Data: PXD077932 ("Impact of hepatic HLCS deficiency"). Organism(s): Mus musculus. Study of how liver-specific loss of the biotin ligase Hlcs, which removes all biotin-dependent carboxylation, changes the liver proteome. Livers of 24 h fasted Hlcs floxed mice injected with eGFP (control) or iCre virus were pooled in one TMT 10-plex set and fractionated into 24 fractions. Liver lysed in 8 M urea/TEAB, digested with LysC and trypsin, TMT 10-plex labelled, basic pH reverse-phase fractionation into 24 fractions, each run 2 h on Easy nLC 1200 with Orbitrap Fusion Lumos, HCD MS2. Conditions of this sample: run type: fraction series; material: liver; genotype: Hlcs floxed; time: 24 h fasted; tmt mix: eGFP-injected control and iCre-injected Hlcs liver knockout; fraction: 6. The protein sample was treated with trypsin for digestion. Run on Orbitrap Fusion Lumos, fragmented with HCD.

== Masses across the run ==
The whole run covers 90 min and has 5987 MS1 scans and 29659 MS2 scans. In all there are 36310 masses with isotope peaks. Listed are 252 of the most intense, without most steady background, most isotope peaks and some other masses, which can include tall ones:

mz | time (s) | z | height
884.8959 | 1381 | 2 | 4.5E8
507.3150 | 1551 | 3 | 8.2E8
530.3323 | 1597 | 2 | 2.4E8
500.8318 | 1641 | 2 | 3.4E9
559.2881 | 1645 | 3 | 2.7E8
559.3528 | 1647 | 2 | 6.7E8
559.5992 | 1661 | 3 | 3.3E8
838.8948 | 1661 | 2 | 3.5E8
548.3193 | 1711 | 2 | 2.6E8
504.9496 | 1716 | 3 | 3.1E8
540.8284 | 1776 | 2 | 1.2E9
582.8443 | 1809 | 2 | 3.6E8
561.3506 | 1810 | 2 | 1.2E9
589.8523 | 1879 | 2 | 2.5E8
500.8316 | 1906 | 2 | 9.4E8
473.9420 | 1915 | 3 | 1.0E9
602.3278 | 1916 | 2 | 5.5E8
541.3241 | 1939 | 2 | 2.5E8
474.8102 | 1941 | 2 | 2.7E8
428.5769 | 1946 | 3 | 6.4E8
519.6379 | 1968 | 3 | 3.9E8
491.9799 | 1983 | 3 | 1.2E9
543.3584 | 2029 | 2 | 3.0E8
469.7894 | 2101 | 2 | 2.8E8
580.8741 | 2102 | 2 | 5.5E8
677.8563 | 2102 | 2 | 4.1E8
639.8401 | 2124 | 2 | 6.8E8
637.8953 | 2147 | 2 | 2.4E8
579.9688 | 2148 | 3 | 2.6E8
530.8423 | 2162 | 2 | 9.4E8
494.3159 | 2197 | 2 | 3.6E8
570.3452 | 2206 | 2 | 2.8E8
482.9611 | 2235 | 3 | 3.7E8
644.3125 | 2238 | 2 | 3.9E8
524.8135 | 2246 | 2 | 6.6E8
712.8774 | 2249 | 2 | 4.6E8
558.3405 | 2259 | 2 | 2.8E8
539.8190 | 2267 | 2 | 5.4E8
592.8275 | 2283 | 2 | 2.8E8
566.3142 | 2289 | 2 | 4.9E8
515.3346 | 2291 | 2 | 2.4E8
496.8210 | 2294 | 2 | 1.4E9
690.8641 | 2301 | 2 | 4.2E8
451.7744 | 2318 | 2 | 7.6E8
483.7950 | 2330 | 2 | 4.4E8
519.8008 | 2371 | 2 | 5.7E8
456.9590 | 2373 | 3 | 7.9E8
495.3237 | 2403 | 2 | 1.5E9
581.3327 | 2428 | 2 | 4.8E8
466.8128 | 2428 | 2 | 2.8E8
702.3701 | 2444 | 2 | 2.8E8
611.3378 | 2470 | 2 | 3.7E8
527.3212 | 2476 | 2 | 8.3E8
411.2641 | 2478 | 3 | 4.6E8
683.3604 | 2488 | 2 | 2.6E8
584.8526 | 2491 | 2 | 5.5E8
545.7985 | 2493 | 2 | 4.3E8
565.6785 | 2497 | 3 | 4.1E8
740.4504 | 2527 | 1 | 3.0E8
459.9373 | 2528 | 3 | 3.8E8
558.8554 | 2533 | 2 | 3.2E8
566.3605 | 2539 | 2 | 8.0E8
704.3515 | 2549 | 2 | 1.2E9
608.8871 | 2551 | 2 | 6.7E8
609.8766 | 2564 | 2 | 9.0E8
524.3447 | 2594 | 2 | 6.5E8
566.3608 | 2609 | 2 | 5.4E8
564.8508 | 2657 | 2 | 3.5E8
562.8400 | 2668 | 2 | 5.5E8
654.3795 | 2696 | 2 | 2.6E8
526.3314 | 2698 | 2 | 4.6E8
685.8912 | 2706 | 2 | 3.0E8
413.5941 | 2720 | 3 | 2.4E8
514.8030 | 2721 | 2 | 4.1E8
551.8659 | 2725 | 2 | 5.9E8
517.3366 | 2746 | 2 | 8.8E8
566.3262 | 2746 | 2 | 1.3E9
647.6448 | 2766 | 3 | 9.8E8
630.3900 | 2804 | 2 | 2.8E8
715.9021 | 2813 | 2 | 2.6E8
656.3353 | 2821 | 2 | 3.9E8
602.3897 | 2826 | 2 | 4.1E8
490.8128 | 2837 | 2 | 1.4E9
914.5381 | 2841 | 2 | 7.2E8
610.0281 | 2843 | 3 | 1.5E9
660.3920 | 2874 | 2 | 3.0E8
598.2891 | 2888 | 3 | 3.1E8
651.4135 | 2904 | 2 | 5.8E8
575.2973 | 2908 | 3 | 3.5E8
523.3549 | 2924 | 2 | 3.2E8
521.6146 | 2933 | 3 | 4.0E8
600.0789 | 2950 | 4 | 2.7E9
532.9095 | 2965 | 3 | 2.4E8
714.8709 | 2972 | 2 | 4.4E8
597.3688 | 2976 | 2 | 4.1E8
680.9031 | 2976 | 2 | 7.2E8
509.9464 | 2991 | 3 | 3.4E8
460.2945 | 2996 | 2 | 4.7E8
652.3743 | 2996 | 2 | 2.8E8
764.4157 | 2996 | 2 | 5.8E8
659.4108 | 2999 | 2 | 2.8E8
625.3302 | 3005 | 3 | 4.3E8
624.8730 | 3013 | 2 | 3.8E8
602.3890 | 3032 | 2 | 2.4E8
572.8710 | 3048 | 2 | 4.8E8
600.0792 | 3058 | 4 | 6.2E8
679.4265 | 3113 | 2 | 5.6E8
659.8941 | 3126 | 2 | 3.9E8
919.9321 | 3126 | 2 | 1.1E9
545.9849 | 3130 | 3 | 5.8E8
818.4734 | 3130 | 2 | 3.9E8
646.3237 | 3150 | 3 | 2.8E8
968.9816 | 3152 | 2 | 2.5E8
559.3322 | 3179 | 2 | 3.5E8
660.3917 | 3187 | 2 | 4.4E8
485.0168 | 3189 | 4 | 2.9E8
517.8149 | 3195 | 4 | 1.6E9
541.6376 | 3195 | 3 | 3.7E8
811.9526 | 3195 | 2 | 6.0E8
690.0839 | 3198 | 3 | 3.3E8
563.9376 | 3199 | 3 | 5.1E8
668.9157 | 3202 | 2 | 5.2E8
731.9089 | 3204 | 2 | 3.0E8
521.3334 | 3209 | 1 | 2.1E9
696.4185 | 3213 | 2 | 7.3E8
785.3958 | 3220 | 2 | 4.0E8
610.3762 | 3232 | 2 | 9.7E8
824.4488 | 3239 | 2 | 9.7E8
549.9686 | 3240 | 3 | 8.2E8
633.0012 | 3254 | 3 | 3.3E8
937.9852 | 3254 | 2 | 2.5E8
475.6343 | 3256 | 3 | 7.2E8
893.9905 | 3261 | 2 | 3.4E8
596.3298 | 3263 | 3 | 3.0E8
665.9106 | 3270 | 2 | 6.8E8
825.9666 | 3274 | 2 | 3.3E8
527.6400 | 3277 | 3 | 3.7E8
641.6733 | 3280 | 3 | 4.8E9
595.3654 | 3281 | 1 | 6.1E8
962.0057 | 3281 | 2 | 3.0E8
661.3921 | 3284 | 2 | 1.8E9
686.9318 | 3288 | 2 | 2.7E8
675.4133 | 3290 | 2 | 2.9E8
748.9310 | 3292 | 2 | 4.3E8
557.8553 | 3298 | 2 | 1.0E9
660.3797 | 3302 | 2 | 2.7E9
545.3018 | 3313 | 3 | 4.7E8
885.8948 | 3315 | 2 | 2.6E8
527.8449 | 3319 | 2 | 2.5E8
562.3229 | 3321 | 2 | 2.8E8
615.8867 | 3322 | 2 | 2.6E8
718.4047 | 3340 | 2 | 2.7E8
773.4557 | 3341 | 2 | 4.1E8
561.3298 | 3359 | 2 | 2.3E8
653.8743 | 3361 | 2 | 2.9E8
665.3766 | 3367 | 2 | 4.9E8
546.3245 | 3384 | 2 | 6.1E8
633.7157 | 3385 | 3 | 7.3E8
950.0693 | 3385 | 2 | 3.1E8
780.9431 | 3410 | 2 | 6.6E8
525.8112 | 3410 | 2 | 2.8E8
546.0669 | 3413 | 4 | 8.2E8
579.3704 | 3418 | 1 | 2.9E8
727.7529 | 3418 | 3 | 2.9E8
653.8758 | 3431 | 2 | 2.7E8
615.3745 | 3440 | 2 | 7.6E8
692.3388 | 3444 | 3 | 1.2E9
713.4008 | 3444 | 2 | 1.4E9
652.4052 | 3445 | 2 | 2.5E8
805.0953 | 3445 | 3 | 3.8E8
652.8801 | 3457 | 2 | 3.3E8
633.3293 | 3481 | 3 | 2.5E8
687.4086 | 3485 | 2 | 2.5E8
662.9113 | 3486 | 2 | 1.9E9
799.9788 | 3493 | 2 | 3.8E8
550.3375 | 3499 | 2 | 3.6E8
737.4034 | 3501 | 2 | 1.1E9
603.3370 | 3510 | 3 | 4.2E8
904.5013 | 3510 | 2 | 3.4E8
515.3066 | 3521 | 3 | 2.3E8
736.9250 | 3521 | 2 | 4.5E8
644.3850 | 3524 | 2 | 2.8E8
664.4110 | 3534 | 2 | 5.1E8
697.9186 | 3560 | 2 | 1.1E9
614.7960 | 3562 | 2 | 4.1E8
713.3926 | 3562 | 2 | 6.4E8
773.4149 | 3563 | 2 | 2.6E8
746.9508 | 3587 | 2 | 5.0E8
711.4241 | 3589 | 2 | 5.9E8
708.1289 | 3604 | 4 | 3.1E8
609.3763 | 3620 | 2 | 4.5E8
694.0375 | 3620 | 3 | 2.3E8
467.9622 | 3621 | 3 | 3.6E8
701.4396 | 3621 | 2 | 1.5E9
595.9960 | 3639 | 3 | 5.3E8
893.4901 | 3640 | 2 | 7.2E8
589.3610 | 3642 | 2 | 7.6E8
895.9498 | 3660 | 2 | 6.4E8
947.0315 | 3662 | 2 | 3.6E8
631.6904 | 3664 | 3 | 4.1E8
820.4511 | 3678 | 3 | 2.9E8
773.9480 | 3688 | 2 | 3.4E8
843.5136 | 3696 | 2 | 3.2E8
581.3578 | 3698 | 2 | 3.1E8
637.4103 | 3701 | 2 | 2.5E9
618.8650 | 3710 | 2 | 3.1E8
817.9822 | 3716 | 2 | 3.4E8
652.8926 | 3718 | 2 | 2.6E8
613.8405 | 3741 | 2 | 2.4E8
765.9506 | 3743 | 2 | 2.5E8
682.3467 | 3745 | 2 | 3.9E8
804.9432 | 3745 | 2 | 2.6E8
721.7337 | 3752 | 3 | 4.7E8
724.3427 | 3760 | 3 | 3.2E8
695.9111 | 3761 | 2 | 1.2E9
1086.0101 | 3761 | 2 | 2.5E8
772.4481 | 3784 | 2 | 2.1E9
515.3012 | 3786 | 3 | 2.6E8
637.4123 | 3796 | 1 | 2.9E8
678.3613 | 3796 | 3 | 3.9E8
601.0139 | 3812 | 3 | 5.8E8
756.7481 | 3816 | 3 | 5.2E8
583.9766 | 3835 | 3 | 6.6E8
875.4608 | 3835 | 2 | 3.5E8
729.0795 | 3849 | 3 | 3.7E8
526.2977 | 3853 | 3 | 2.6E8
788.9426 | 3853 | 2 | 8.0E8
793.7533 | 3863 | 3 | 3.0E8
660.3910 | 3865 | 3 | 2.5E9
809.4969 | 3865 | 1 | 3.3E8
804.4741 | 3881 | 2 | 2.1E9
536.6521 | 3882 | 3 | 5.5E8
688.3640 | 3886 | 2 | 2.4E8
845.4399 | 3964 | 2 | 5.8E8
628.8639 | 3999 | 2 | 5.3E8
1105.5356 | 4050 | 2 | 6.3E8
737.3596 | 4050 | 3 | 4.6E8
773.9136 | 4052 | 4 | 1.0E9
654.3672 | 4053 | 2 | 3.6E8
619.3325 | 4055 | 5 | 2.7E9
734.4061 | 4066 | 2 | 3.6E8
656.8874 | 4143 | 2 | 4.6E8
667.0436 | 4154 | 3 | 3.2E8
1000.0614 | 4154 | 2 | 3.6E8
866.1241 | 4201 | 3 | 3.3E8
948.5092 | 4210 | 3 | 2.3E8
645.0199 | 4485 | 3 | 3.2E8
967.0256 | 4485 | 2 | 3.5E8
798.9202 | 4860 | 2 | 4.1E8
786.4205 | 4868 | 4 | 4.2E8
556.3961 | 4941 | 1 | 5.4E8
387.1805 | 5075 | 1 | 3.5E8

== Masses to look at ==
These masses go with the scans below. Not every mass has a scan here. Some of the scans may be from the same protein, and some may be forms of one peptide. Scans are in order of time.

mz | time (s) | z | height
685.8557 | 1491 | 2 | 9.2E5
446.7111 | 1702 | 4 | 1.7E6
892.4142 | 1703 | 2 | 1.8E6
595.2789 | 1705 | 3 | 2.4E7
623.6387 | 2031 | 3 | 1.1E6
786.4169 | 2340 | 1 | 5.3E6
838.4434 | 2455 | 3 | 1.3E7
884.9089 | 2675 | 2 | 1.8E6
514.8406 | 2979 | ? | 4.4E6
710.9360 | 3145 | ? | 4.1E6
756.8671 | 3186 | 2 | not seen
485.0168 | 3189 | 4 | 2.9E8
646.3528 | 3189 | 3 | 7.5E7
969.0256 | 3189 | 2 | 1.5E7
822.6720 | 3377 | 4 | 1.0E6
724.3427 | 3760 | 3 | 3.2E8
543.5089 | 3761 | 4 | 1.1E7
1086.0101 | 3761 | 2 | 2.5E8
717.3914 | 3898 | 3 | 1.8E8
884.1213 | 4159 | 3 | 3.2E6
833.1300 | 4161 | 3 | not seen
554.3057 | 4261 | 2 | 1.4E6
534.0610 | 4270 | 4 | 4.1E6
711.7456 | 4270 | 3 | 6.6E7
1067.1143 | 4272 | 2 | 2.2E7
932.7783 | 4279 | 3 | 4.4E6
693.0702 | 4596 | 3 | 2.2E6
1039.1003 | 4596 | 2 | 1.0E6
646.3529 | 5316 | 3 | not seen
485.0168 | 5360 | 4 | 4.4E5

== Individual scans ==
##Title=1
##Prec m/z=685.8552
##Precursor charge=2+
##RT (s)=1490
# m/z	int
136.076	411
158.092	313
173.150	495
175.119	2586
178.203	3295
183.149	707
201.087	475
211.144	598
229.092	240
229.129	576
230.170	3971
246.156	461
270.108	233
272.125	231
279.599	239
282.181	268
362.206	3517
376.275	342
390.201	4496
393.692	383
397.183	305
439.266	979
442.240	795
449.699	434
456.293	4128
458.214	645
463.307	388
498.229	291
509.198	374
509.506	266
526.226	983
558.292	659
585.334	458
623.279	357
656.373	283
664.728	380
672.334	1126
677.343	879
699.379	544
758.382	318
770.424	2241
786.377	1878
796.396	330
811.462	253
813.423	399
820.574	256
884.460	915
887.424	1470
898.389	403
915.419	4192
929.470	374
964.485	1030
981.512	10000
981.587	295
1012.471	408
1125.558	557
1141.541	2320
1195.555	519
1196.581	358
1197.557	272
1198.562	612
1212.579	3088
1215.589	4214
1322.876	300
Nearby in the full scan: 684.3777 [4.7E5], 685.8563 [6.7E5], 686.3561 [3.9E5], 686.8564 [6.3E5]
Possible peptides:
1. [TMT6plex]-C[Carbamidomethyl]PANNEPIAR 0.99
Protein: Alpha-aminoadipic semialdehyde dehydrogenase (Aldh7a1, Q9DBF1)
Assigned peaks: y1-NH3+ at 158.092 | y1+ at 175.119 | PI-CO internal at 183.149 | PI internal at 211.144 | NN internal at 229.092 | y2-NH3+ at 229.129 | tag ion at 230.170 | y2+ at 246.156 | PIA internal at 282.181 | a1+ at 362.206 | b1+ at 390.201 | PANN internal at 397.183 | y4-NH3+ at 439.266 | y4+ at 456.293 | PANNE internal at 526.226 | b3+ at 558.292 | y5+ at 585.334 | PANNEP internal at 623.279 | b4+ at 672.334 | parent-NH3++ at 677.343 | y6+ at 699.379 | a5+ at 758.382 | b5+ at 786.377 | y7-NH3+ at 796.396 | y7+ at 813.423 | y8+ at 884.460 | a6+ at 887.424 | b6-NH3+ at 898.389 | b6+ at 915.419 | y9-NH3+ at 964.485 | y9+ at 981.512 | b7+ at 1012.471 | b8+ at 1125.558

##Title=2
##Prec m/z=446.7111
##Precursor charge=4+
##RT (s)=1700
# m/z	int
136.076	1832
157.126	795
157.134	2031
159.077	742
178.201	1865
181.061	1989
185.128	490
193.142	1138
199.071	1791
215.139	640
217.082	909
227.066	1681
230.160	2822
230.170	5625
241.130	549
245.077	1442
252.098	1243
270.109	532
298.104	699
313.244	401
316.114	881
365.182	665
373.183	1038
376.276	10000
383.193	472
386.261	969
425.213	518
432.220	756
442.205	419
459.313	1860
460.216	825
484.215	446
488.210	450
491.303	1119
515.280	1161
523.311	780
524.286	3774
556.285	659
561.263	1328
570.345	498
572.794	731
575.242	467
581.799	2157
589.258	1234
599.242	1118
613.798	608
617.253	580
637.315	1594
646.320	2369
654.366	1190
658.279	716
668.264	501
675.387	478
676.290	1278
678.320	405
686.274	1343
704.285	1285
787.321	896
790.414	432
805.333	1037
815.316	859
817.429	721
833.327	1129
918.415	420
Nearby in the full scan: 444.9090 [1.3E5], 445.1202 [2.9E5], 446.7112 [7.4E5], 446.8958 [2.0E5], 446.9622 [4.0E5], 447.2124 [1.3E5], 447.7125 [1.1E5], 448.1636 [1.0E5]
Possible peptides:
1. EDALEDTRDSEM[Oxidation]K[TMT6plex] 0.99
Protein: Clusterin (Clu, Q06890)
Assigned peaks: a2+ at 217.082 | b2-H2O+ at 227.066 | tag ion at 230.170 | b2+ at 245.077 | b3-H2O+ at 298.104 | b3+ at 316.114 | DTR internal at 373.183 | y1+ at 376.276 | parent-H2O++++ at 442.205 | y2-CH4SO+ at 459.313 | TRDS internal at 460.216 | DTRD internal at 488.210 | y2+ at 523.311 | y7-CH4SO++ at 524.286 | y7++ at 556.285 | y8-CH4SO++ at 581.799 | y8++ at 613.798 | y9-CH4SO++ at 646.320 | y4-CH4SO+ at 675.387 | y9++ at 678.320 | y5-CH4SO+ at 790.414

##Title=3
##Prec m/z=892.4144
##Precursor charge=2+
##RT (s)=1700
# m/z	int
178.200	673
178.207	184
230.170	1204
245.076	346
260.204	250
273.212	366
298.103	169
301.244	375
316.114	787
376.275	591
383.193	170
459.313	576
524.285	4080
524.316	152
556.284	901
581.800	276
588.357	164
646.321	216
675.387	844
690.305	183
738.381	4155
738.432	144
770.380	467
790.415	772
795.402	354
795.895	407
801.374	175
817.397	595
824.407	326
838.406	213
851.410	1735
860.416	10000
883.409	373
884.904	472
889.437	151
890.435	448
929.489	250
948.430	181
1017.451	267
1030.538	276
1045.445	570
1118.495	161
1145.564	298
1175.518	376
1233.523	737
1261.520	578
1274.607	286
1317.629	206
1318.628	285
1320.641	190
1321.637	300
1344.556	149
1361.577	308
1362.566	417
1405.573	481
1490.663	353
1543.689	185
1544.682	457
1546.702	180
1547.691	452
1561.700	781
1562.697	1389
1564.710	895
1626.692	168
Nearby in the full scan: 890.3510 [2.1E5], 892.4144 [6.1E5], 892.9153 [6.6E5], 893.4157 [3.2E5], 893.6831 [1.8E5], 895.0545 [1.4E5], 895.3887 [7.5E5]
The same neutral mass as scan 2, at another charge and at about the same time. Recurring here: that scan's b2+, b3+, y1+ and y7++.
Possible peptides:
1. EDALEDTRDSEM[Oxidation]K[TMT6plex] 0.65
2. anything else 0.35
Protein: Clusterin (Clu, Q06890), if the peptide is right
Assigned peaks: tag ion at 230.170 | b2+ at 245.076 | b3-H2O+ at 298.103 | b3+ at 316.114 | y1+ at 376.275 | y2-CH4SO+ at 459.313 | y7-CH4SO++ at 524.285 | y7++ at 556.284 | y3-CH4SO+ at 588.357 | y4-CH4SO+ at 675.387 | y11-CH4SO++ at 738.381 | y11++ at 770.380 | y5-CH4SO+ at 790.415 | parent-CH4SO++ at 860.416 | parent-H2O++ at 883.409 | a9+ at 1017.451 | b9+ at 1045.445 | a11+ at 1233.523 | b11+ at 1261.520 | b12-CH4SO+ at 1344.556

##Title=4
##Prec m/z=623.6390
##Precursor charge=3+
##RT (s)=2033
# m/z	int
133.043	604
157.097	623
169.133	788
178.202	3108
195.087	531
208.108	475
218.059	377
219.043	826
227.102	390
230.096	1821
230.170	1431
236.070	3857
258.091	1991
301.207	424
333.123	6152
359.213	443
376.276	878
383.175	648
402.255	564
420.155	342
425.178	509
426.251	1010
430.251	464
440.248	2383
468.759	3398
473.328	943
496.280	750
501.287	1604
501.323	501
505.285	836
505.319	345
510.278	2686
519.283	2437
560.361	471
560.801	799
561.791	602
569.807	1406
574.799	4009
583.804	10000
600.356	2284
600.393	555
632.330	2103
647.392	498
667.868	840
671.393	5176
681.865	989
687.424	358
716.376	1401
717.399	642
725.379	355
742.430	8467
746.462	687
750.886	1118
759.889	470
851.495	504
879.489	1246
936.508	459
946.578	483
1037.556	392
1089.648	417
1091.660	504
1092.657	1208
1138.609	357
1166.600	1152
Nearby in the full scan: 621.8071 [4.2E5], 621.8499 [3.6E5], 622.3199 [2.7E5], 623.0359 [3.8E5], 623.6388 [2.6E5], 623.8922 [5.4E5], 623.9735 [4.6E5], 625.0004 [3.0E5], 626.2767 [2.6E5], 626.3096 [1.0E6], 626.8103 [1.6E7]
Possible peptides:
1. [TMT6plex]-EAAVAAHGTEPVSSPC[Carbamidomethyl]G 0.99
Protein: Chloride channel CLIC-like protein 1 (Clcc1, Q99LI2)
Assigned peaks: immonium C(cam) at 133.043 | HG internal at 195.087 | y2-H2O+ at 218.059 | EP internal at 227.102 | PC[Carbamidomethyl]-CO internal at 230.096 | tag ion at 230.170 | y2+ at 236.070 | PC[Carbamidomethyl] internal at 258.091 | y3+ at 333.123 | b1+ at 359.213 | a2+ at 402.255 | y4+ at 420.155 | HGTE internal at 425.178 | b2+ at 430.251 | b7++ at 440.248 | b8++ at 468.759 | b3+ at 501.287 | b9-H2O++ at 510.278 | b9++ at 519.283 | b10-H2O++ at 574.799 | b10++ at 583.804 | b4+ at 600.356 | b11++ at 632.330 | b5+ at 671.393 | b12++ at 681.865 | b13-H2O++ at 716.376 | b13++ at 725.379 | b6+ at 742.430 | b14-H2O++ at 759.889 | a7+ at 851.495 | b7+ at 879.489 | b8+ at 936.508 | b9+ at 1037.556 | a10+ at 1138.609 | b10+ at 1166.600

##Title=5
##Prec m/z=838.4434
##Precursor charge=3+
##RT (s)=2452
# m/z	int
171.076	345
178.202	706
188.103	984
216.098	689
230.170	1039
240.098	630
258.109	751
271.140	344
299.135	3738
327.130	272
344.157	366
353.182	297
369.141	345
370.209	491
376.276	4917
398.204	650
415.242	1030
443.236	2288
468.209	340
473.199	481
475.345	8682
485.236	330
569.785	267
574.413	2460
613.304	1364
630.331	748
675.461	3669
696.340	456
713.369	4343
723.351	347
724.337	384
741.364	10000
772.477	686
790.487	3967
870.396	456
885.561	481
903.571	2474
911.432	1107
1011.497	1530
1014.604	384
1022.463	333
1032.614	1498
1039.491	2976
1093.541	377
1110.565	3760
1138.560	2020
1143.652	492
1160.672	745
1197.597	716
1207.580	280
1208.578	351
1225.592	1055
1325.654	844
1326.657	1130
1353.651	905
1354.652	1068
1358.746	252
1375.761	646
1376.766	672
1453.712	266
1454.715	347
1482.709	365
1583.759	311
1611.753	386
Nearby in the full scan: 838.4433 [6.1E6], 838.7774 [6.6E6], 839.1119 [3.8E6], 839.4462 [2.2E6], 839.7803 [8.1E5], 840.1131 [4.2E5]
Possible peptides: unknown

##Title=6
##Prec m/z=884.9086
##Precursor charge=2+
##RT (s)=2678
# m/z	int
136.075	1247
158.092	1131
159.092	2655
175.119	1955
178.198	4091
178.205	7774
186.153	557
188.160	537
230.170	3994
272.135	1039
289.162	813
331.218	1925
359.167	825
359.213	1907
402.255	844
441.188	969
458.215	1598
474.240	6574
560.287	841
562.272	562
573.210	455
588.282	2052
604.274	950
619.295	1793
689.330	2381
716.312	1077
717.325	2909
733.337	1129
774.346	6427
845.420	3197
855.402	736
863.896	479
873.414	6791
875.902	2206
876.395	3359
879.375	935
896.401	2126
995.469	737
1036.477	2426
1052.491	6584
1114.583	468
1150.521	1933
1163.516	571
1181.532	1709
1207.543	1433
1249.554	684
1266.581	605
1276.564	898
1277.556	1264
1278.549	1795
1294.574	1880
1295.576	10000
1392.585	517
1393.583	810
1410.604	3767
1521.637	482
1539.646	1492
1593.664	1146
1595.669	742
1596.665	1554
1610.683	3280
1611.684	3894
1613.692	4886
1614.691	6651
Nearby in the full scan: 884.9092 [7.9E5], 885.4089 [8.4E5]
Possible peptides:
1. [TMT6plex]-EDNEGVYNGSWGGR 0.99
Protein: Alpha-aminoadipic semialdehyde dehydrogenase (Aldh7a1, Q9DBF1)
Assigned peaks: immonium Y at 136.075 | y1-NH3+ at 158.092 | immonium W at 159.092 | y1+ at 175.119 | tag ion at 230.170 | y3-NH3+ at 272.135 | y3+ at 289.162 | a1+ at 331.218 | b1+ at 359.213 | y4-NH3+ at 458.215 | b2+ at 474.240 | a3+ at 560.287 | y5+ at 562.272 | b3+ at 588.282 | y6+ at 619.295 | a4+ at 689.330 | y7-NH3+ at 716.312 | b4+ at 717.325 | y7+ at 733.337 | b5+ at 774.346 | a6+ at 845.420 | b6-H2O+ at 855.402 | b6+ at 873.414 | parent-H2O++ at 875.902 | parent-NH3++ at 876.395 | y8-NH3+ at 879.375 | y8+ at 896.401 | y9+ at 995.469 | b7+ at 1036.477 | y10+ at 1052.491 | b8+ at 1150.521 | y11-H2O+ at 1163.516 | y11+ at 1181.532 | b9+ at 1207.543 | a10+ at 1266.581 | b10-H2O+ at 1276.564 | b10-NH3+ at 1277.556 | y12-NH3+ at 1278.549 | b10+ at 1294.574 | y12+ at 1295.576 | y13-H2O+ at 1392.585 | y13-NH3+ at 1393.583 | y13+ at 1410.604

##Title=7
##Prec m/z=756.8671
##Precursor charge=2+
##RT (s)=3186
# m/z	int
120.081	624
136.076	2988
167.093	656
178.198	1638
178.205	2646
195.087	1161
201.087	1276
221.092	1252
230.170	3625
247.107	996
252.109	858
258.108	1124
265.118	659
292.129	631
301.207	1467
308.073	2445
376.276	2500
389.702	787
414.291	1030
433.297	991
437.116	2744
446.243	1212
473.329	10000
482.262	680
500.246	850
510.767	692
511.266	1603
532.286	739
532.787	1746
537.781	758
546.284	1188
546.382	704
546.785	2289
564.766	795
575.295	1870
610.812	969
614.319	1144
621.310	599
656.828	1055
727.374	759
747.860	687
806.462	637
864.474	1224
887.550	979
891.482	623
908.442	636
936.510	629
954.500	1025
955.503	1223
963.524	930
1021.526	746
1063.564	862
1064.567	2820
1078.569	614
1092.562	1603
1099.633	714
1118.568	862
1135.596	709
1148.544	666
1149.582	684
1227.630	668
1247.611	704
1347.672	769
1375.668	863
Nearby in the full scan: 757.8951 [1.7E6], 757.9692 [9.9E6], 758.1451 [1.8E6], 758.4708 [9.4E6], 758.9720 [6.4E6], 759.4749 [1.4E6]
Possible peptides:
1. M[Oxidation]C[Carbamidomethyl]EIVFEDPK[TMT6plex] 0.99
Protein: Bifunctional glutamate/proline--tRNA ligase (Eprs1, Q8CGC7)
Assigned peaks: immonium F at 120.081 | tag ion at 230.170 | b2+ at 308.073 | y1+ at 376.276 | b3+ at 437.116 | y2+ at 473.329 | parent-H2O++ at 747.860 | y5+ at 864.474 | y9-H2O+ at 1347.672

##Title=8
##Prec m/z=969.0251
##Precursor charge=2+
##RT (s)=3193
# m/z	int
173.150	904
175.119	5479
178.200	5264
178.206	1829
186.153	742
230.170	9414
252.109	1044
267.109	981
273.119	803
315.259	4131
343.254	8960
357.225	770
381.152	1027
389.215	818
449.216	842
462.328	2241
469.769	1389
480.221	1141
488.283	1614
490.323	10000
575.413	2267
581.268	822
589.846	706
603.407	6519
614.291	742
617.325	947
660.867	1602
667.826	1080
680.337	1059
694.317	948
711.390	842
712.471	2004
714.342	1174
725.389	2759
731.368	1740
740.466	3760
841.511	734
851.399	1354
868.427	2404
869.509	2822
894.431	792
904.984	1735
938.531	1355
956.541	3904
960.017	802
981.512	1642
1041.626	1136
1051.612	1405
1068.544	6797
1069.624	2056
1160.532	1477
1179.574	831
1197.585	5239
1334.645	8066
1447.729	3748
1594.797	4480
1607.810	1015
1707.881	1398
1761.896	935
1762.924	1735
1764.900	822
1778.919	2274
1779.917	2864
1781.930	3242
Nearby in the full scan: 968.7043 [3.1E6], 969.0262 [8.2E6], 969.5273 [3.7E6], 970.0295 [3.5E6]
Possible peptides:
1. [TMT6plex]-LFLHESIHNEVVDR 0.99
Protein: Alpha-aminoadipic semialdehyde dehydrogenase (Aldh7a1, Q9DBF1)
Assigned peaks: y1+ at 175.119 | tag ion at 230.170 | HN internal at 252.109 | HE internal at 267.109 | y2-NH3+ at 273.119 | a1+ at 315.259 | b1+ at 343.254 | HNE internal at 381.152 | y3+ at 389.215 | a2+ at 462.328 | HNEV internal at 480.221 | y4+ at 488.283 | b2+ at 490.323 | a3+ at 575.413 | b3+ at 603.407 | y5+ at 617.325 | b9++ at 660.867 | y11++ at 667.826 | a4+ at 712.471 | y6-NH3+ at 714.342 | b10++ at 725.389 | y6+ at 731.368 | b4+ at 740.466 | a5+ at 841.511 | y7-NH3+ at 851.399 | y7+ at 868.427 | b5+ at 869.509 | b6-H2O+ at 938.531 | b6+ at 956.541 | parent-H2O++ at 960.017 | y8+ at 981.512 | a7+ at 1041.626 | b7-H2O+ at 1051.612 | y9+ at 1068.544 | b7+ at 1069.624 | y10-H2O+ at 1179.574 | y10+ at 1197.585 | y11+ at 1334.645 | y12+ at 1447.729 | y13+ at 1594.797 | b13+ at 1762.924

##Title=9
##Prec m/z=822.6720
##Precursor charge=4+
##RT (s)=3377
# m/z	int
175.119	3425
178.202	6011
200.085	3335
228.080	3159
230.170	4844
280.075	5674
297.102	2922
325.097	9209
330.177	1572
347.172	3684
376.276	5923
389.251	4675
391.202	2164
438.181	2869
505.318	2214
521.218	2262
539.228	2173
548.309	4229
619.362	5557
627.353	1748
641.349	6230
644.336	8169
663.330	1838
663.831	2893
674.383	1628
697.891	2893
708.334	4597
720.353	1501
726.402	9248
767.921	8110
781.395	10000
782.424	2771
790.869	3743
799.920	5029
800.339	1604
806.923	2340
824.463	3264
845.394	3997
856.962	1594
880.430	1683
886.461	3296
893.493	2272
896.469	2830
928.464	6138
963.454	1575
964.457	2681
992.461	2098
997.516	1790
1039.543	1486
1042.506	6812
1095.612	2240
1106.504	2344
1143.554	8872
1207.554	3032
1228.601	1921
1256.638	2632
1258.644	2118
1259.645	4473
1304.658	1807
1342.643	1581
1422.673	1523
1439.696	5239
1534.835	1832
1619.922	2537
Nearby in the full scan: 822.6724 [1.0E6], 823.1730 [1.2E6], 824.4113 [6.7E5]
Possible peptides:
1. [TMT6plex]-QRPGQGLEWIGM[Oxidation]IHPNSGSTNYNEK[TMT6plex] 0.98
Protein: a variant or close relative of Single-chain variable (Wgn-scFv, A0A1E1GJG6)
Assigned peaks: tag ion at 230.170 | y1+ at 376.276 | y2+ at 505.318 | b8++ at 548.309 | y3+ at 619.362 | b9++ at 641.349 | b10++ at 697.891 | y11++ at 720.353 | b11++ at 726.402 | y4+ at 782.424 | b12++ at 799.920 | y5+ at 896.469 | b23+++ at 928.464 | y6+ at 997.516 | b8+ at 1095.612 | y9+ at 1228.601 | y10+ at 1342.643 | y11-NH3+ at 1422.673 | y11+ at 1439.696 | b12-CH4SO+ at 1534.835

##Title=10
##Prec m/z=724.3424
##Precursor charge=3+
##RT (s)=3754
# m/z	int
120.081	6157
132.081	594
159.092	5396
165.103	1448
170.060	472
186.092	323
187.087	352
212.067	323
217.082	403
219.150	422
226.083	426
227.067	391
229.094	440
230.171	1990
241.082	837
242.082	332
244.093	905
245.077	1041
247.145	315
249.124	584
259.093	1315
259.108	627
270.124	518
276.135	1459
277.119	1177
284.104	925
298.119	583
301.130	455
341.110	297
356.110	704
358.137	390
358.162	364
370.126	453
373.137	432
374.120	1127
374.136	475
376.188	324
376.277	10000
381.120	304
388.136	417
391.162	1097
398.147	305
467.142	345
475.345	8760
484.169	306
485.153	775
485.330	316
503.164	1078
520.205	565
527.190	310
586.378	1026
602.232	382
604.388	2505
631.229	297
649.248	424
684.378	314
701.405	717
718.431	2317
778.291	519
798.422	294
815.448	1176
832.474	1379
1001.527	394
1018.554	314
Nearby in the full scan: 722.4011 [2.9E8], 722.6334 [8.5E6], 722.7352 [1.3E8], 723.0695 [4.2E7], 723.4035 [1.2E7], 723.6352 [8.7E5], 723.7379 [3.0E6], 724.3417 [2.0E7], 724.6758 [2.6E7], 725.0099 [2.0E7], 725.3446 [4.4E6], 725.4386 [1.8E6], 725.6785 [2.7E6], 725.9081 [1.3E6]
Possible peptides:
1. FQDEEEVFEWNNEVK[TMT6plex] 0.99
Protein: Alpha-aminoadipic semialdehyde dehydrogenase (Aldh7a1, Q9DBF1)
Assigned peaks: immonium F at 120.081 | immonium W at 159.092 | DE-CO internal at 217.082 | VF-CO internal at 219.150 | DE-H2O internal at 227.067 | NN internal at 229.094 | tag ion at 230.171 | EE-H2O internal at 241.082 | QD internal at 244.093 | DE internal at 245.077 | VF internal at 247.145 | FE-CO internal at 249.124 | EE internal at 259.093 | b2-NH3+ at 259.108 | b2+ at 276.135 | FE internal at 277.119 | WN internal at 301.130 | DEE-H2O internal at 356.110 | NNE internal at 358.137 | EEV internal at 358.162 | EEE-H2O internal at 370.126 | QDE internal at 373.137 | DEE internal at 374.120 | b3-NH3+ at 374.136 | EVF internal at 376.188 | y1+ at 376.277 | EEE internal at 388.136 | b3+ at 391.162 | y2+ at 475.345 | DEEE internal at 503.164 | b4+ at 520.205 | y3-H2O+ at 586.378 | y3+ at 604.388 | b5+ at 649.248 | y4-NH3+ at 701.405 | y4+ at 718.431 | b6+ at 778.291 | y5-NH3+ at 815.448 | y5+ at 832.474 | y6-NH3+ at 1001.527 | y6+ at 1018.554

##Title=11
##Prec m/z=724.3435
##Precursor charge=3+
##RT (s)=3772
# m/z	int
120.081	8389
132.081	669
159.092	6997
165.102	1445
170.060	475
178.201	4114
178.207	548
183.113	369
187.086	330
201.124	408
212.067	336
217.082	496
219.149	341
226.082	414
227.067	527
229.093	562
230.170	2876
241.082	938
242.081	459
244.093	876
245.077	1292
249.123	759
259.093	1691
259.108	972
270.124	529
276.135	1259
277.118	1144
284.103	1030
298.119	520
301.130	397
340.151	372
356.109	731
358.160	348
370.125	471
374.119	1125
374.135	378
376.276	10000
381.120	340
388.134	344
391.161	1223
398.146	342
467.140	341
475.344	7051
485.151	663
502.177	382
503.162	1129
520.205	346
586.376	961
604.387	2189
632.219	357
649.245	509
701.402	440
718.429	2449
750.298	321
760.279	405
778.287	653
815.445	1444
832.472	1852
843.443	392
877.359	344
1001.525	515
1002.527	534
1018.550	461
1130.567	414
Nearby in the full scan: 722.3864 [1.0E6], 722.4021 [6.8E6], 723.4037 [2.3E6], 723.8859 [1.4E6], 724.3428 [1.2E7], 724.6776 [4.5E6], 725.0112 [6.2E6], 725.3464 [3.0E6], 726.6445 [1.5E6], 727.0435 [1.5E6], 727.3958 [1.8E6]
The same precursor as scan 10 and at about the same time. Recurring here: that scan's b5+, b6+, y1+, y2+, y3+, y4+, y5+ and y6+.
Possible peptides:
1. FQDEEEVFEWNNEVK[TMT6plex] 0.99
Protein: Alpha-aminoadipic semialdehyde dehydrogenase (Aldh7a1, Q9DBF1)
Assigned peaks: immonium F at 120.081 | immonium W at 159.092 | DE-CO internal at 217.082 | DE-H2O internal at 227.067 | NN internal at 229.093 | tag ion at 230.170 | EE-H2O internal at 241.082 | QD internal at 244.093 | DE internal at 245.077 | FE-CO internal at 249.123 | EE internal at 259.093 | b2-NH3+ at 259.108 | b2+ at 276.135 | FE internal at 277.118 | WN internal at 301.130 | EEV-H2O internal at 340.151 | DEE-H2O internal at 356.109 | EEV internal at 358.160 | EEE-H2O internal at 370.125 | DEE internal at 374.119 | b3-NH3+ at 374.135 | y1+ at 376.276 | EEE internal at 388.134 | b3+ at 391.161 | y2+ at 475.344 | QDEE internal at 502.177 | DEEE internal at 503.162 | b4+ at 520.205 | y3-H2O+ at 586.376 | y3+ at 604.387 | b5-NH3+ at 632.219 | b5+ at 649.245 | y4-NH3+ at 701.402 | y4+ at 718.429 | a6+ at 750.298 | b6-H2O+ at 760.279 | b6+ at 778.287 | y5-NH3+ at 815.445 | y5+ at 832.472 | b7+ at 877.359 | y6-NH3+ at 1001.525 | y6-NH3+ isotope at 1002.527 | y6+ at 1018.550 | y7-NH3+ at 1130.567

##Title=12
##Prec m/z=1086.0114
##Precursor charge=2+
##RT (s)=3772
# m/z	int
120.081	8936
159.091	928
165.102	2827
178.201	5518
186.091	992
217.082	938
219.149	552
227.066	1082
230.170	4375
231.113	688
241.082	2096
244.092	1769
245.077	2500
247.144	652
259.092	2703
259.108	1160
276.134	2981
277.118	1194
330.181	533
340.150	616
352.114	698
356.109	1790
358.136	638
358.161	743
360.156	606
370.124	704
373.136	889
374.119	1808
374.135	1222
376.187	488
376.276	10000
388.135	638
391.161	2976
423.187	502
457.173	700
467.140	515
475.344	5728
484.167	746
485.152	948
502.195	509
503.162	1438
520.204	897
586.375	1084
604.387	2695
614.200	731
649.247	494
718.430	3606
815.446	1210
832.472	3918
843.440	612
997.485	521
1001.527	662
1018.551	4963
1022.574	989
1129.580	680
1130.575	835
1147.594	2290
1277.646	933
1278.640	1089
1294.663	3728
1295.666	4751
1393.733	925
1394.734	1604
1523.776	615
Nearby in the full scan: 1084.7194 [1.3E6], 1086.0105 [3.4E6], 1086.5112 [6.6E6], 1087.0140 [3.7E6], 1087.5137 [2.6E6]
The same neutral mass as scan 11, at another charge and at about the same time. Shared peaks include scan 11's b4+, b5+, y1+, y2+, y3+, y4+, y5+ and y6+.
Possible peptides:
1. FQDEEEVFEWNNEVK[TMT6plex] 0.99
Protein: Alpha-aminoadipic semialdehyde dehydrogenase (Aldh7a1, Q9DBF1)
Assigned peaks: immonium F at 120.081 | immonium W at 159.091 | DE-CO internal at 217.082 | VF-CO internal at 219.149 | DE-H2O internal at 227.066 | tag ion at 230.170 | EE-H2O internal at 241.082 | QD internal at 244.092 | DE internal at 245.077 | VF internal at 247.144 | EE internal at 259.092 | b2-NH3+ at 259.108 | b2+ at 276.134 | FE internal at 277.118 | EEV-H2O internal at 340.150 | DEE-H2O internal at 356.109 | NNE internal at 358.136 | EEV internal at 358.161 | EEE-H2O internal at 370.124 | QDE internal at 373.136 | DEE internal at 374.119 | b3-NH3+ at 374.135 | EVF internal at 376.187 | y1+ at 376.276 | EEE internal at 388.135 | b3+ at 391.161 | y2+ at 475.344 | b4-H2O+ at 502.195 | DEEE internal at 503.162 | b4+ at 520.204 | y3-H2O+ at 586.375 | y3+ at 604.387 | b5+ at 649.247 | y4+ at 718.430 | y5-NH3+ at 815.446 | y5+ at 832.472 | y6-NH3+ at 1001.527 | y6+ at 1018.551 | y7-H2O+ at 1129.580 | y7-NH3+ at 1130.575 | y7+ at 1147.594 | y8-NH3+ at 1277.646 | y8-NH3+ isotope at 1278.640 | y8+ at 1294.663 | y8+ isotope at 1295.666 | y9+ at 1393.733

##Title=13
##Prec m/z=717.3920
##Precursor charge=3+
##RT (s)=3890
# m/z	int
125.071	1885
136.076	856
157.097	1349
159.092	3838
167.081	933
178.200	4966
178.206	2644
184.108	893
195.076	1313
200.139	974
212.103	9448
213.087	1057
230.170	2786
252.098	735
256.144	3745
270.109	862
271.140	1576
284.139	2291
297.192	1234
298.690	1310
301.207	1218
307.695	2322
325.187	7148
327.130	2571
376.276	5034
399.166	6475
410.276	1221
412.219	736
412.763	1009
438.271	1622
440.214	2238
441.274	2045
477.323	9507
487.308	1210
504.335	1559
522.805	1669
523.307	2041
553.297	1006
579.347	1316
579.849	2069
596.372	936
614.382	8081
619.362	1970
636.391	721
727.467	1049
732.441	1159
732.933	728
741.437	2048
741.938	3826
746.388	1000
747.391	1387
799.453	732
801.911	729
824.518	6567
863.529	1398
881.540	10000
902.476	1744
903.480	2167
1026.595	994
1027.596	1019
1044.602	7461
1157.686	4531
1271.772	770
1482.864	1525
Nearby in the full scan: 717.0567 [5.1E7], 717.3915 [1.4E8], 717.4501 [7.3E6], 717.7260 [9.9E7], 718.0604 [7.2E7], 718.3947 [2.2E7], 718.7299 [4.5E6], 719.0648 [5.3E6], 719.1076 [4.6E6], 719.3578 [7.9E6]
Possible peptides:
1. VGNPWDPNILYGPLHTK[TMT6plex] 0.99
Protein: Alpha-aminoadipic semialdehyde dehydrogenase (Aldh7a1, Q9DBF1)
Assigned peaks: immonium Y at 136.076 | b2+ at 157.097 | immonium W at 159.092 | NP-CO internal at 184.108 | NP internal at 212.103 | DP internal at 213.087 | tag ion at 230.170 | PW-CO internal at 256.144 | b3+ at 271.140 | PW internal at 284.139 | y3-H2O++ at 298.690 | y3++ at 307.695 | PNI internal at 325.187 | DPN internal at 327.130 | y1+ at 376.276 | PWD internal at 399.166 | y5++ at 412.763 | PNIL internal at 438.271 | DPNI internal at 440.214 | y6++ at 441.274 | y2+ at 477.323 | y7++ at 522.805 | y7++ isotope at 523.307 | y8++ at 579.347 | y3-H2O+ at 596.372 | y3+ at 614.382 | y4+ at 727.467 | y11++ at 741.437 | y5+ at 824.518 | y6-H2O+ at 863.529 | y6+ at 881.540 | y7-H2O+ at 1026.595 | y7-H2O+ isotope at 1027.596 | y7+ at 1044.602 | y8+ at 1157.686

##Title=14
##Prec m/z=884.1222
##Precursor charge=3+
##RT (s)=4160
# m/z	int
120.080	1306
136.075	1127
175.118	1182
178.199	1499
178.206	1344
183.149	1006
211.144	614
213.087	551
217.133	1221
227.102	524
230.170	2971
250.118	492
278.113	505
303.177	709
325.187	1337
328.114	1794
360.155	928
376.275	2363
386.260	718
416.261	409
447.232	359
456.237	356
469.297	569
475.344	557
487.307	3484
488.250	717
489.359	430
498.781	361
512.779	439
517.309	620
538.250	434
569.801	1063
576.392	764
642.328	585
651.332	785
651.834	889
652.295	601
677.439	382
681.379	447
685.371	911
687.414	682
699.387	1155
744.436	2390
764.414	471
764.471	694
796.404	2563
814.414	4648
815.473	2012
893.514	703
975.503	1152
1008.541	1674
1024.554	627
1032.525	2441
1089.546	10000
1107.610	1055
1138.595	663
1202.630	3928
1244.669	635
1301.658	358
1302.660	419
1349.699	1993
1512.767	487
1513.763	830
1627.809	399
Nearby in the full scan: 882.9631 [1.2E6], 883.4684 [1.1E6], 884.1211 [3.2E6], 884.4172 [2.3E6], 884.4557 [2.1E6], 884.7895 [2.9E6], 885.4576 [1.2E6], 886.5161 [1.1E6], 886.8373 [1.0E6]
Possible peptides:
1. EK[TMT6plex]PDDPLNYFIGGC[Carbamidomethyl]AGGLTLGAR 0.98
Protein: NADH dehydrogenase [ubiquinone] 1 alpha subcomplex subunit 11 (Ndufa11, Q9D8B4)
Assigned peaks: immonium F at 120.080 | immonium Y at 136.075 | y1+ at 175.118 | PL-CO internal at 183.149 | PL internal at 211.144 | PD internal at 213.087 | tag ion at 230.170 | NY-CO internal at 250.118 | NY internal at 278.113 | y3+ at 303.177 | PLN internal at 325.187 | PDD internal at 328.114 | y4+ at 416.261 | b6-H2O++ at 447.232 | b6++ at 456.237 | b2-H2O+ at 469.297 | b2+ at 487.307 | y10++ at 488.250 | b7++ at 512.779 | y5+ at 517.309 | PDDPL internal at 538.250 | b8++ at 569.801 | b9-H2O++ at 642.328 | b9++ at 651.332 | b9++ isotope at 651.834 | PDDPLN internal at 652.295 | b4-H2O+ at 681.379 | K[TMT6plex]PDD internal at 685.371 | y7+ at 687.414 | b4+ at 699.387 | y8+ at 744.436 | b5-H2O+ at 796.404 | b5+ at 814.414 | y9+ at 815.473 | y10+ at 975.503 | b7+ at 1024.554 | y11+ at 1032.525 | y12+ at 1089.546 | b8+ at 1138.595 | y13+ at 1202.630 | b9+ at 1301.658 | b9+ isotope at 1302.660 | y14+ at 1349.699 | y15+ at 1512.767 | y15+ isotope at 1513.763

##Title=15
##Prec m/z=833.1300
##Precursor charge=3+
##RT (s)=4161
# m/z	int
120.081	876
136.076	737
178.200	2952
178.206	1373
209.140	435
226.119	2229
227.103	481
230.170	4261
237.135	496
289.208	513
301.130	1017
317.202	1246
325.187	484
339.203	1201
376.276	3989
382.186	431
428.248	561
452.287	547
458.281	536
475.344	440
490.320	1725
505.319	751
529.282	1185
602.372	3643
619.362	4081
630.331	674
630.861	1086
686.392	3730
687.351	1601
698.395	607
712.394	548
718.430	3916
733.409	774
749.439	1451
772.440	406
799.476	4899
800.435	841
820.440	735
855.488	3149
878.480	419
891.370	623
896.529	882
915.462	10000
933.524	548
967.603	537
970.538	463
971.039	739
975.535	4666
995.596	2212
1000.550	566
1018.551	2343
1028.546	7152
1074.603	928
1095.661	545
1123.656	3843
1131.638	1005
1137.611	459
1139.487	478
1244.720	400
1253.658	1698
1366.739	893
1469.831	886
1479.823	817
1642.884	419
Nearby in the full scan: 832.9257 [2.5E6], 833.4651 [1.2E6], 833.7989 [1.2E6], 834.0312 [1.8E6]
Possible peptides:
1. [TMT6plex]-SPDTGLDLPQLLYHVENK[TMT6plex] 0.99
Protein: Inositol polyphosphate 1-phosphatase (Inpp1, P49442)
Assigned peaks: immonium Y at 136.076 | HV-CO internal at 209.140 | PQ internal at 226.119 | tag ion at 230.170 | HV internal at 237.135 | a1+ at 289.208 | YH internal at 301.130 | b1+ at 317.202 | LPQ internal at 339.203 | y1+ at 376.276 | y5++ at 428.248 | LPQL internal at 452.287 | y2+ at 490.320 | b3+ at 529.282 | y3+ at 619.362 | b4+ at 630.331 | b5+ at 687.351 | y4+ at 718.430 | a6+ at 772.440 | b6+ at 800.435 | y5+ at 855.488 | b7+ at 915.462 | y6-H2O+ at 1000.550 | y6+ at 1018.551 | b8+ at 1028.546 | y7+ at 1131.638 | y8+ at 1244.720 | b10+ at 1253.658 | b11+ at 1366.739 | y10+ at 1469.831 | b12+ at 1479.823 | b13+ at 1642.884

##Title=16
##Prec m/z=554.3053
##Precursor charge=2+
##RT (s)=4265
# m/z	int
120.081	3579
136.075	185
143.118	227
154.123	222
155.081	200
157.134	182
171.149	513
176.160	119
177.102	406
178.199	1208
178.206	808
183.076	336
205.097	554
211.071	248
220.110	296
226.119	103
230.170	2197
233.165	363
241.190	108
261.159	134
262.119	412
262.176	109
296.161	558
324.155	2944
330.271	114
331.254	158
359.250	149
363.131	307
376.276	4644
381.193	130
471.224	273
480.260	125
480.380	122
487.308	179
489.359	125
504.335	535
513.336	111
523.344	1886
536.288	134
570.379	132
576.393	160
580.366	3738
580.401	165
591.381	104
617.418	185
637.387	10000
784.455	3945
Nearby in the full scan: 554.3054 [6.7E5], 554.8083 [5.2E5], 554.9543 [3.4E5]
Possible peptides: no confident match

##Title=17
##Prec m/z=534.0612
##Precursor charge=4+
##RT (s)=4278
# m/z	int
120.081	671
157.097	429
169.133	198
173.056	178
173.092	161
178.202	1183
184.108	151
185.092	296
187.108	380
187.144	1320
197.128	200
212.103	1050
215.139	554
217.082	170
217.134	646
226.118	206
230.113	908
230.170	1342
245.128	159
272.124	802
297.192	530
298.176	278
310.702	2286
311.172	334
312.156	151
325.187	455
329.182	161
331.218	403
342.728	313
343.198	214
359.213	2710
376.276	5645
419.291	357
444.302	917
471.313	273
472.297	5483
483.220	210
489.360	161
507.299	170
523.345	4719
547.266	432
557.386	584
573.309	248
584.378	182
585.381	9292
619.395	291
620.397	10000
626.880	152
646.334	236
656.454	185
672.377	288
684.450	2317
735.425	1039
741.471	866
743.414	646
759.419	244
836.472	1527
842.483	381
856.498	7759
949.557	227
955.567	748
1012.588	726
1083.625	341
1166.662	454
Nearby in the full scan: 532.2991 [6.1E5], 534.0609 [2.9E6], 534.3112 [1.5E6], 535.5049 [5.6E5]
Possible peptides:
1. [TMT6plex]-EILVGDVGATITDPFK[TMT6plex] 0.99
Protein: Destrin (Dstn, Q9R0P5)
Assigned peaks: immonium F at 120.081 | VG internal at 157.097 | GD internal at 173.056 | AT internal at 173.092 | TI-CO internal at 187.144 | TI-H2O internal at 197.128 | GAT-H2O internal at 212.103 | TI internal at 215.139 | TD internal at 217.082 | PF-CO internal at 217.134 | GAT internal at 230.113 | tag ion at 230.170 | PF internal at 245.128 | VGD internal at 272.124 | y3++ at 310.702 | VGAT internal at 329.182 | a1+ at 331.218 | GATI internal at 343.198 | b1+ at 359.213 | y1+ at 376.276 | a2+ at 444.302 | b2+ at 472.297 | y2+ at 523.345 | a3+ at 557.386 | b3+ at 585.381 | y3+ at 620.397 | a4+ at 656.454 | b4+ at 684.450 | y4+ at 735.425 | b5+ at 741.471 | y5+ at 836.472 | b6+ at 856.498 | y6+ at 949.557 | b7+ at 955.567 | b8+ at 1012.588 | b9+ at 1083.625 | b10-H2O+ at 1166.662

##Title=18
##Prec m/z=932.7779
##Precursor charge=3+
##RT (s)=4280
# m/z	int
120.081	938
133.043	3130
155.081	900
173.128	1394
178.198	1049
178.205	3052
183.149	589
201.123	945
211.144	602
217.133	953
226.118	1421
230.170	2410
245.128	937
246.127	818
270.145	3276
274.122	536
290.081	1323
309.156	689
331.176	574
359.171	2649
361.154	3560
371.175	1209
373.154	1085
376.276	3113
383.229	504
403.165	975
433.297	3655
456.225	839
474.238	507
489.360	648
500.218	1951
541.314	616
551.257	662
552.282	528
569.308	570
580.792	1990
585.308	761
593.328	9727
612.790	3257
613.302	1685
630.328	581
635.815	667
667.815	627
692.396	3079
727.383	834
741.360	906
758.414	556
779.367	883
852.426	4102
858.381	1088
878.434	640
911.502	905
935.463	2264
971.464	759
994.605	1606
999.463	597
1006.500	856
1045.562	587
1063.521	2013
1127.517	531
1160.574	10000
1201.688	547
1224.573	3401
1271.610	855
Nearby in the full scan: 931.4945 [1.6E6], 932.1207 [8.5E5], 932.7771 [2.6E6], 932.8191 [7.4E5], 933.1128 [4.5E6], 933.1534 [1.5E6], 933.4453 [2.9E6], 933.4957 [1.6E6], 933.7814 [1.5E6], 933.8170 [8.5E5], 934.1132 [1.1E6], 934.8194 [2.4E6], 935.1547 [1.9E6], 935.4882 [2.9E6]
Possible peptides:
1. SLC[Carbamidomethyl]IPFNPLC[Carbamidomethyl]ELQPGAM[Oxidation]C[Carbamidomethyl]VC[Carbamidomethyl]GK[TMT6plex] 0.99
Protein: Bifunctional glutamate/proline--tRNA ligase (Eprs1, Q8CGC7)
Assigned peaks: immonium F at 120.081 | immonium C(cam) at 133.043 | a2+ at 173.128 | b2+ at 201.123 | PGA internal at 226.118 | tag ion at 230.170 | PFN internal at 359.171 | b3+ at 361.154 | C[Carbamidomethyl]IP internal at 371.175 | PGAM[Oxidation] internal at 373.154 | y1+ at 376.276 | LC[Carbamidomethyl]E internal at 403.165 | y2+ at 433.297 | b4-H2O+ at 456.225 | b4+ at 474.238 | PLC[Carbamidomethyl]E internal at 500.218 | PFNPL internal at 569.308 | y9-CH4SO++ at 580.792 | y3+ at 593.328 | y9++ at 612.790 | PLC[Carbamidomethyl]EL internal at 613.302 | y4+ at 692.396 | PLC[Carbamidomethyl]ELQ internal at 741.360 | y5+ at 852.426 | y6-CH4SO+ at 935.463 | y6+ at 999.463 | y7-CH4SO+ at 1006.500 | y8-CH4SO+ at 1063.521 | y8+ at 1127.517 | y9-CH4SO+ at 1160.574 | y9+ at 1224.573

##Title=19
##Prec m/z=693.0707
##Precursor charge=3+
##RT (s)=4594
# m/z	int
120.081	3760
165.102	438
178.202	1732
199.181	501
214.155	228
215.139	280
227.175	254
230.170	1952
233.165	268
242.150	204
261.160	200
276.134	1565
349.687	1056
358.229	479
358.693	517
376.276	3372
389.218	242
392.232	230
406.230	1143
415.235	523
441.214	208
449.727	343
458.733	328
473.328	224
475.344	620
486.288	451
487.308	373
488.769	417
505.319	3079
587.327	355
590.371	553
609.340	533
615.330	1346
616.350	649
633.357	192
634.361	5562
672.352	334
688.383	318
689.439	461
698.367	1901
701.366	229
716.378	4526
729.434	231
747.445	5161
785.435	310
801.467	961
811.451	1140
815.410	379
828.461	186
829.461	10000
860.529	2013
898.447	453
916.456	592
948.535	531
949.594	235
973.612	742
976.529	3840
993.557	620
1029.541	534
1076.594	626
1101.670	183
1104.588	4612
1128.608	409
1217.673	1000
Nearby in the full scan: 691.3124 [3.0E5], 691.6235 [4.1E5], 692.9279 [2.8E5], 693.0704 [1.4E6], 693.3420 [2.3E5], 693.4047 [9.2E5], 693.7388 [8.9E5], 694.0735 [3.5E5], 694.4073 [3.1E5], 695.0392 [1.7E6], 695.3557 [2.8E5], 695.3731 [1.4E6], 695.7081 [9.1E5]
Possible peptides:
1. [TMT6plex]-QQETLFQLLIEEK[TMT6plex] 0.99
Protein: Inositol polyphosphate 1-phosphatase (Inpp1, P49442)
Assigned peaks: immonium F at 120.081 | LL-CO internal at 199.181 | QL-CO internal at 214.155 | TL internal at 215.139 | LL internal at 227.175 | tag ion at 230.170 | LF-CO internal at 233.165 | QL internal at 242.150 | LF internal at 261.160 | FQ internal at 276.134 | b1+ at 358.229 | y1+ at 376.276 | LFQ internal at 389.218 | b2+ at 486.288 | y6++ at 487.308 | y2+ at 505.319 | b3+ at 615.330 | y3-H2O+ at 616.350 | y3+ at 634.361 | a4+ at 688.383 | b4-H2O+ at 698.367 | b4+ at 716.378 | y4-H2O+ at 729.434 | y4+ at 747.445 | a5+ at 801.467 | b5-H2O+ at 811.451 | b5+ at 829.461 | y5+ at 860.529 | a6+ at 948.535 | y6+ at 973.612 | b6+ at 976.529 | a7+ at 1076.594 | y7+ at 1101.670 | b7+ at 1104.588 | b8+ at 1217.673

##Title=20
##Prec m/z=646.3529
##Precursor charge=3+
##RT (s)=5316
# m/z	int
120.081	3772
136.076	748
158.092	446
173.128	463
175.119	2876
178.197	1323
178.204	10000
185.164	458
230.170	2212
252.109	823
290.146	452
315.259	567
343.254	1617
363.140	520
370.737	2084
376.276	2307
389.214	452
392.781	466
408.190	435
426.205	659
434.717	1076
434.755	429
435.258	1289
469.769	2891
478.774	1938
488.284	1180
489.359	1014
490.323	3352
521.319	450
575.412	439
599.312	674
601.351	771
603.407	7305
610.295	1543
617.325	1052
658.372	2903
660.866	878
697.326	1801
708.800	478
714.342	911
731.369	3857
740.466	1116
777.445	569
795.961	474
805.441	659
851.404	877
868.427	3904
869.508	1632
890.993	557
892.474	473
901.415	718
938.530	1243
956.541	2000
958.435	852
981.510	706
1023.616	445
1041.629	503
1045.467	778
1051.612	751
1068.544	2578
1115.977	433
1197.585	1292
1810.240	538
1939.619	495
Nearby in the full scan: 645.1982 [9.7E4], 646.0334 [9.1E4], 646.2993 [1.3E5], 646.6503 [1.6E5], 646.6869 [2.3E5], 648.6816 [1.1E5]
The same neutral mass as scan 8, at another charge, but 35 min later. Recurring here: scan 8's y3+, y4+, y5+, y6+, y7+, y8+, y9+ and y10+.
Possible peptides:
1. [TMT6plex]-LFLHESIHNEVVDR 0.99
Protein: Alpha-aminoadipic semialdehyde dehydrogenase (Aldh7a1, Q9DBF1)
Assigned peaks: immonium F at 120.081 | y1-NH3+ at 158.092 | y1+ at 175.119 | tag ion at 230.170 | HN internal at 252.109 | y2+ at 290.146 | a1+ at 315.259 | b1+ at 343.254 | b4++ at 370.737 | y3+ at 389.214 | y7-NH3++ at 426.205 | y7++ at 434.717 | b5++ at 435.258 | b6-H2O++ at 469.769 | b6++ at 478.774 | y4+ at 488.284 | b2+ at 490.323 | a3+ at 575.412 | y5-H2O+ at 599.312 | b3+ at 603.407 | y5+ at 617.325 | b9++ at 660.866 | y6-NH3+ at 714.342 | y6+ at 731.369 | b4+ at 740.466 | y7-NH3+ at 851.404 | y7+ at 868.427 | b5+ at 869.508 | b6-H2O+ at 938.530 | b6+ at 956.541 | y8+ at 981.510 | b7-H2O+ at 1051.612 | y9+ at 1068.544 | y10+ at 1197.585

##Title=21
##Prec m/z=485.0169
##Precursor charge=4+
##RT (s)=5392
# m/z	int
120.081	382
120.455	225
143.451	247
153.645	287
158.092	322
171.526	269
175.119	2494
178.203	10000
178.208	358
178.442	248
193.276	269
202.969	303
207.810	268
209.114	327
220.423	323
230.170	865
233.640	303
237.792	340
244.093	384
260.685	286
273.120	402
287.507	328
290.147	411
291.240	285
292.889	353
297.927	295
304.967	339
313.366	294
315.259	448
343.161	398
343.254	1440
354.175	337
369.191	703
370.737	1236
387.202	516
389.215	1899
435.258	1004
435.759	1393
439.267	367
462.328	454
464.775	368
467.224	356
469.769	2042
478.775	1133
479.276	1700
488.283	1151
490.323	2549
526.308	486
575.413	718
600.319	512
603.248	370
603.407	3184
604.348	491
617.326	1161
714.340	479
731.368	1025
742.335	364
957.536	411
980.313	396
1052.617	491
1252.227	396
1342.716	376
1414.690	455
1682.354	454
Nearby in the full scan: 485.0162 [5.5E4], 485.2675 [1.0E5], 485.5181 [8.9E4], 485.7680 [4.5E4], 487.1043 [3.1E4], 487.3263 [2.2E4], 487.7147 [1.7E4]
Same neutral mass as scan 20, at another charge. The peaks in common include that scan's b5++, b6++, y1+, y2+, y3+, y4+, y5+ and y6+.
Possible peptides:
1. [TMT6plex]-LFLHESIHNEVVDR 0.99
Protein: Alpha-aminoadipic semialdehyde dehydrogenase (Aldh7a1, Q9DBF1)
Assigned peaks: immonium F at 120.081 | y1-NH3+ at 158.092 | y1+ at 175.119 | tag ion at 230.170 | NE internal at 244.093 | y2-NH3+ at 273.120 | y2+ at 290.147 | a1+ at 315.259 | NEV internal at 343.161 | b1+ at 343.254 | b4++ at 370.737 | y3+ at 389.215 | b5++ at 435.258 | a2+ at 462.328 | LHES internal at 467.224 | b6-H2O++ at 469.769 | b6++ at 478.775 | y4+ at 488.283 | b2+ at 490.323 | b7-H2O++ at 526.308 | a3+ at 575.413 | b3+ at 603.407 | y5+ at 617.326 | y6-NH3+ at 714.340 | y6+ at 731.368

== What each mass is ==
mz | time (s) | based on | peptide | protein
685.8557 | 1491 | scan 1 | [TMT6plex]-C[Carbamidomethyl]PANNEPIAR | Aldh7a1
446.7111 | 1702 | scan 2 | EDALEDTRDSEM[Oxidation]K[TMT6plex] | Clu
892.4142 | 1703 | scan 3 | EDALEDTRDSEM[Oxidation]K[TMT6plex] (uncertain) | Clu, if the peptide is right
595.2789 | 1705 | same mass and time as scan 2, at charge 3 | EDALEDTRDSEM[Oxidation]K[TMT6plex] | Clu
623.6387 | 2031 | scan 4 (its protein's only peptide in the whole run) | [TMT6plex]-EAAVAAHGTEPVSSPC[Carbamidomethyl]G | Clcc1 (rests on one peptide)
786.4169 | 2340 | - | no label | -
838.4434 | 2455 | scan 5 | no label | -
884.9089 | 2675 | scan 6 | [TMT6plex]-EDNEGVYNGSWGGR | Aldh7a1
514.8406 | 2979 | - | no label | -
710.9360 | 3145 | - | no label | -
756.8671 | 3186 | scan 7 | M[Oxidation]C[Carbamidomethyl]EIVFEDPK[TMT6plex] | Eprs1
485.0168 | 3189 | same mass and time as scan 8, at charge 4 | [TMT6plex]-LFLHESIHNEVVDR | Aldh7a1
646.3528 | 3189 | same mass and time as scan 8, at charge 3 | [TMT6plex]-LFLHESIHNEVVDR | Aldh7a1
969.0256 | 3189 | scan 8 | [TMT6plex]-LFLHESIHNEVVDR | Aldh7a1
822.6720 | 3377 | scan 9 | [TMT6plex]-QRPGQGLEWIGM[Oxidation]IHPNSGSTNYNEK[TMT6plex] | a variant or close relative of Wgn-scFv
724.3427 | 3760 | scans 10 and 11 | FQDEEEVFEWNNEVK[TMT6plex] | Aldh7a1
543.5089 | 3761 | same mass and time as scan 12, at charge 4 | FQDEEEVFEWNNEVK[TMT6plex] | Aldh7a1
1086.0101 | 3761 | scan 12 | FQDEEEVFEWNNEVK[TMT6plex] | Aldh7a1
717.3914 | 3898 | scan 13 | VGNPWDPNILYGPLHTK[TMT6plex] | Aldh7a1
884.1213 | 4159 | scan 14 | EK[TMT6plex]PDDPLNYFIGGC[Carbamidomethyl]AGGLTLGAR | Ndufa11
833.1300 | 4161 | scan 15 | [TMT6plex]-SPDTGLDLPQLLYHVENK[TMT6plex] | Inpp1
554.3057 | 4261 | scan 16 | no label | -
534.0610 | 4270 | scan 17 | [TMT6plex]-EILVGDVGATITDPFK[TMT6plex] | Dstn
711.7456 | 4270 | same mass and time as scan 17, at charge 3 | [TMT6plex]-EILVGDVGATITDPFK[TMT6plex] | Dstn
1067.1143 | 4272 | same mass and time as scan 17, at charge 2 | [TMT6plex]-EILVGDVGATITDPFK[TMT6plex] | Dstn
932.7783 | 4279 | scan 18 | SLC[Carbamidomethyl]IPFNPLC[Carbamidomethyl]ELQPGAM[Oxidation]C[Carbamidomethyl]VC[Carbamidomethyl]GK[TMT6plex] | Eprs1
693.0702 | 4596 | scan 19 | [TMT6plex]-QQETLFQLLIEEK[TMT6plex] | Inpp1
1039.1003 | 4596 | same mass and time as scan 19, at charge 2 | [TMT6plex]-QQETLFQLLIEEK[TMT6plex] | Inpp1
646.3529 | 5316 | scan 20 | [TMT6plex]-LFLHESIHNEVVDR | Aldh7a1
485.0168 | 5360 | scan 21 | [TMT6plex]-LFLHESIHNEVVDR | Aldh7a1

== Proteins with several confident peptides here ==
- Scans 1, 6, 8, 10, 11, 12, 13, 20 and 21: 5 peptides of Alpha-aminoadipic semialdehyde dehydrogenase (Aldh7a1, Q9DBF1). These scans cover residues 49-62, 70-79, 336-349, 359-375 and 438-452 of its 539 residues.
- Scans 7 and 18: 2 peptides of Bifunctional glutamate/proline--tRNA ligase (Eprs1, Q8CGC7). These scans cover residues 1251-1260 and 1478-1499 of its 1512 residues.
- Scans 15 and 19: 2 peptides of Inositol polyphosphate 1-phosphatase (Inpp1, P49442). These scans cover residues 24-36 and 338-355 of its 396 residues.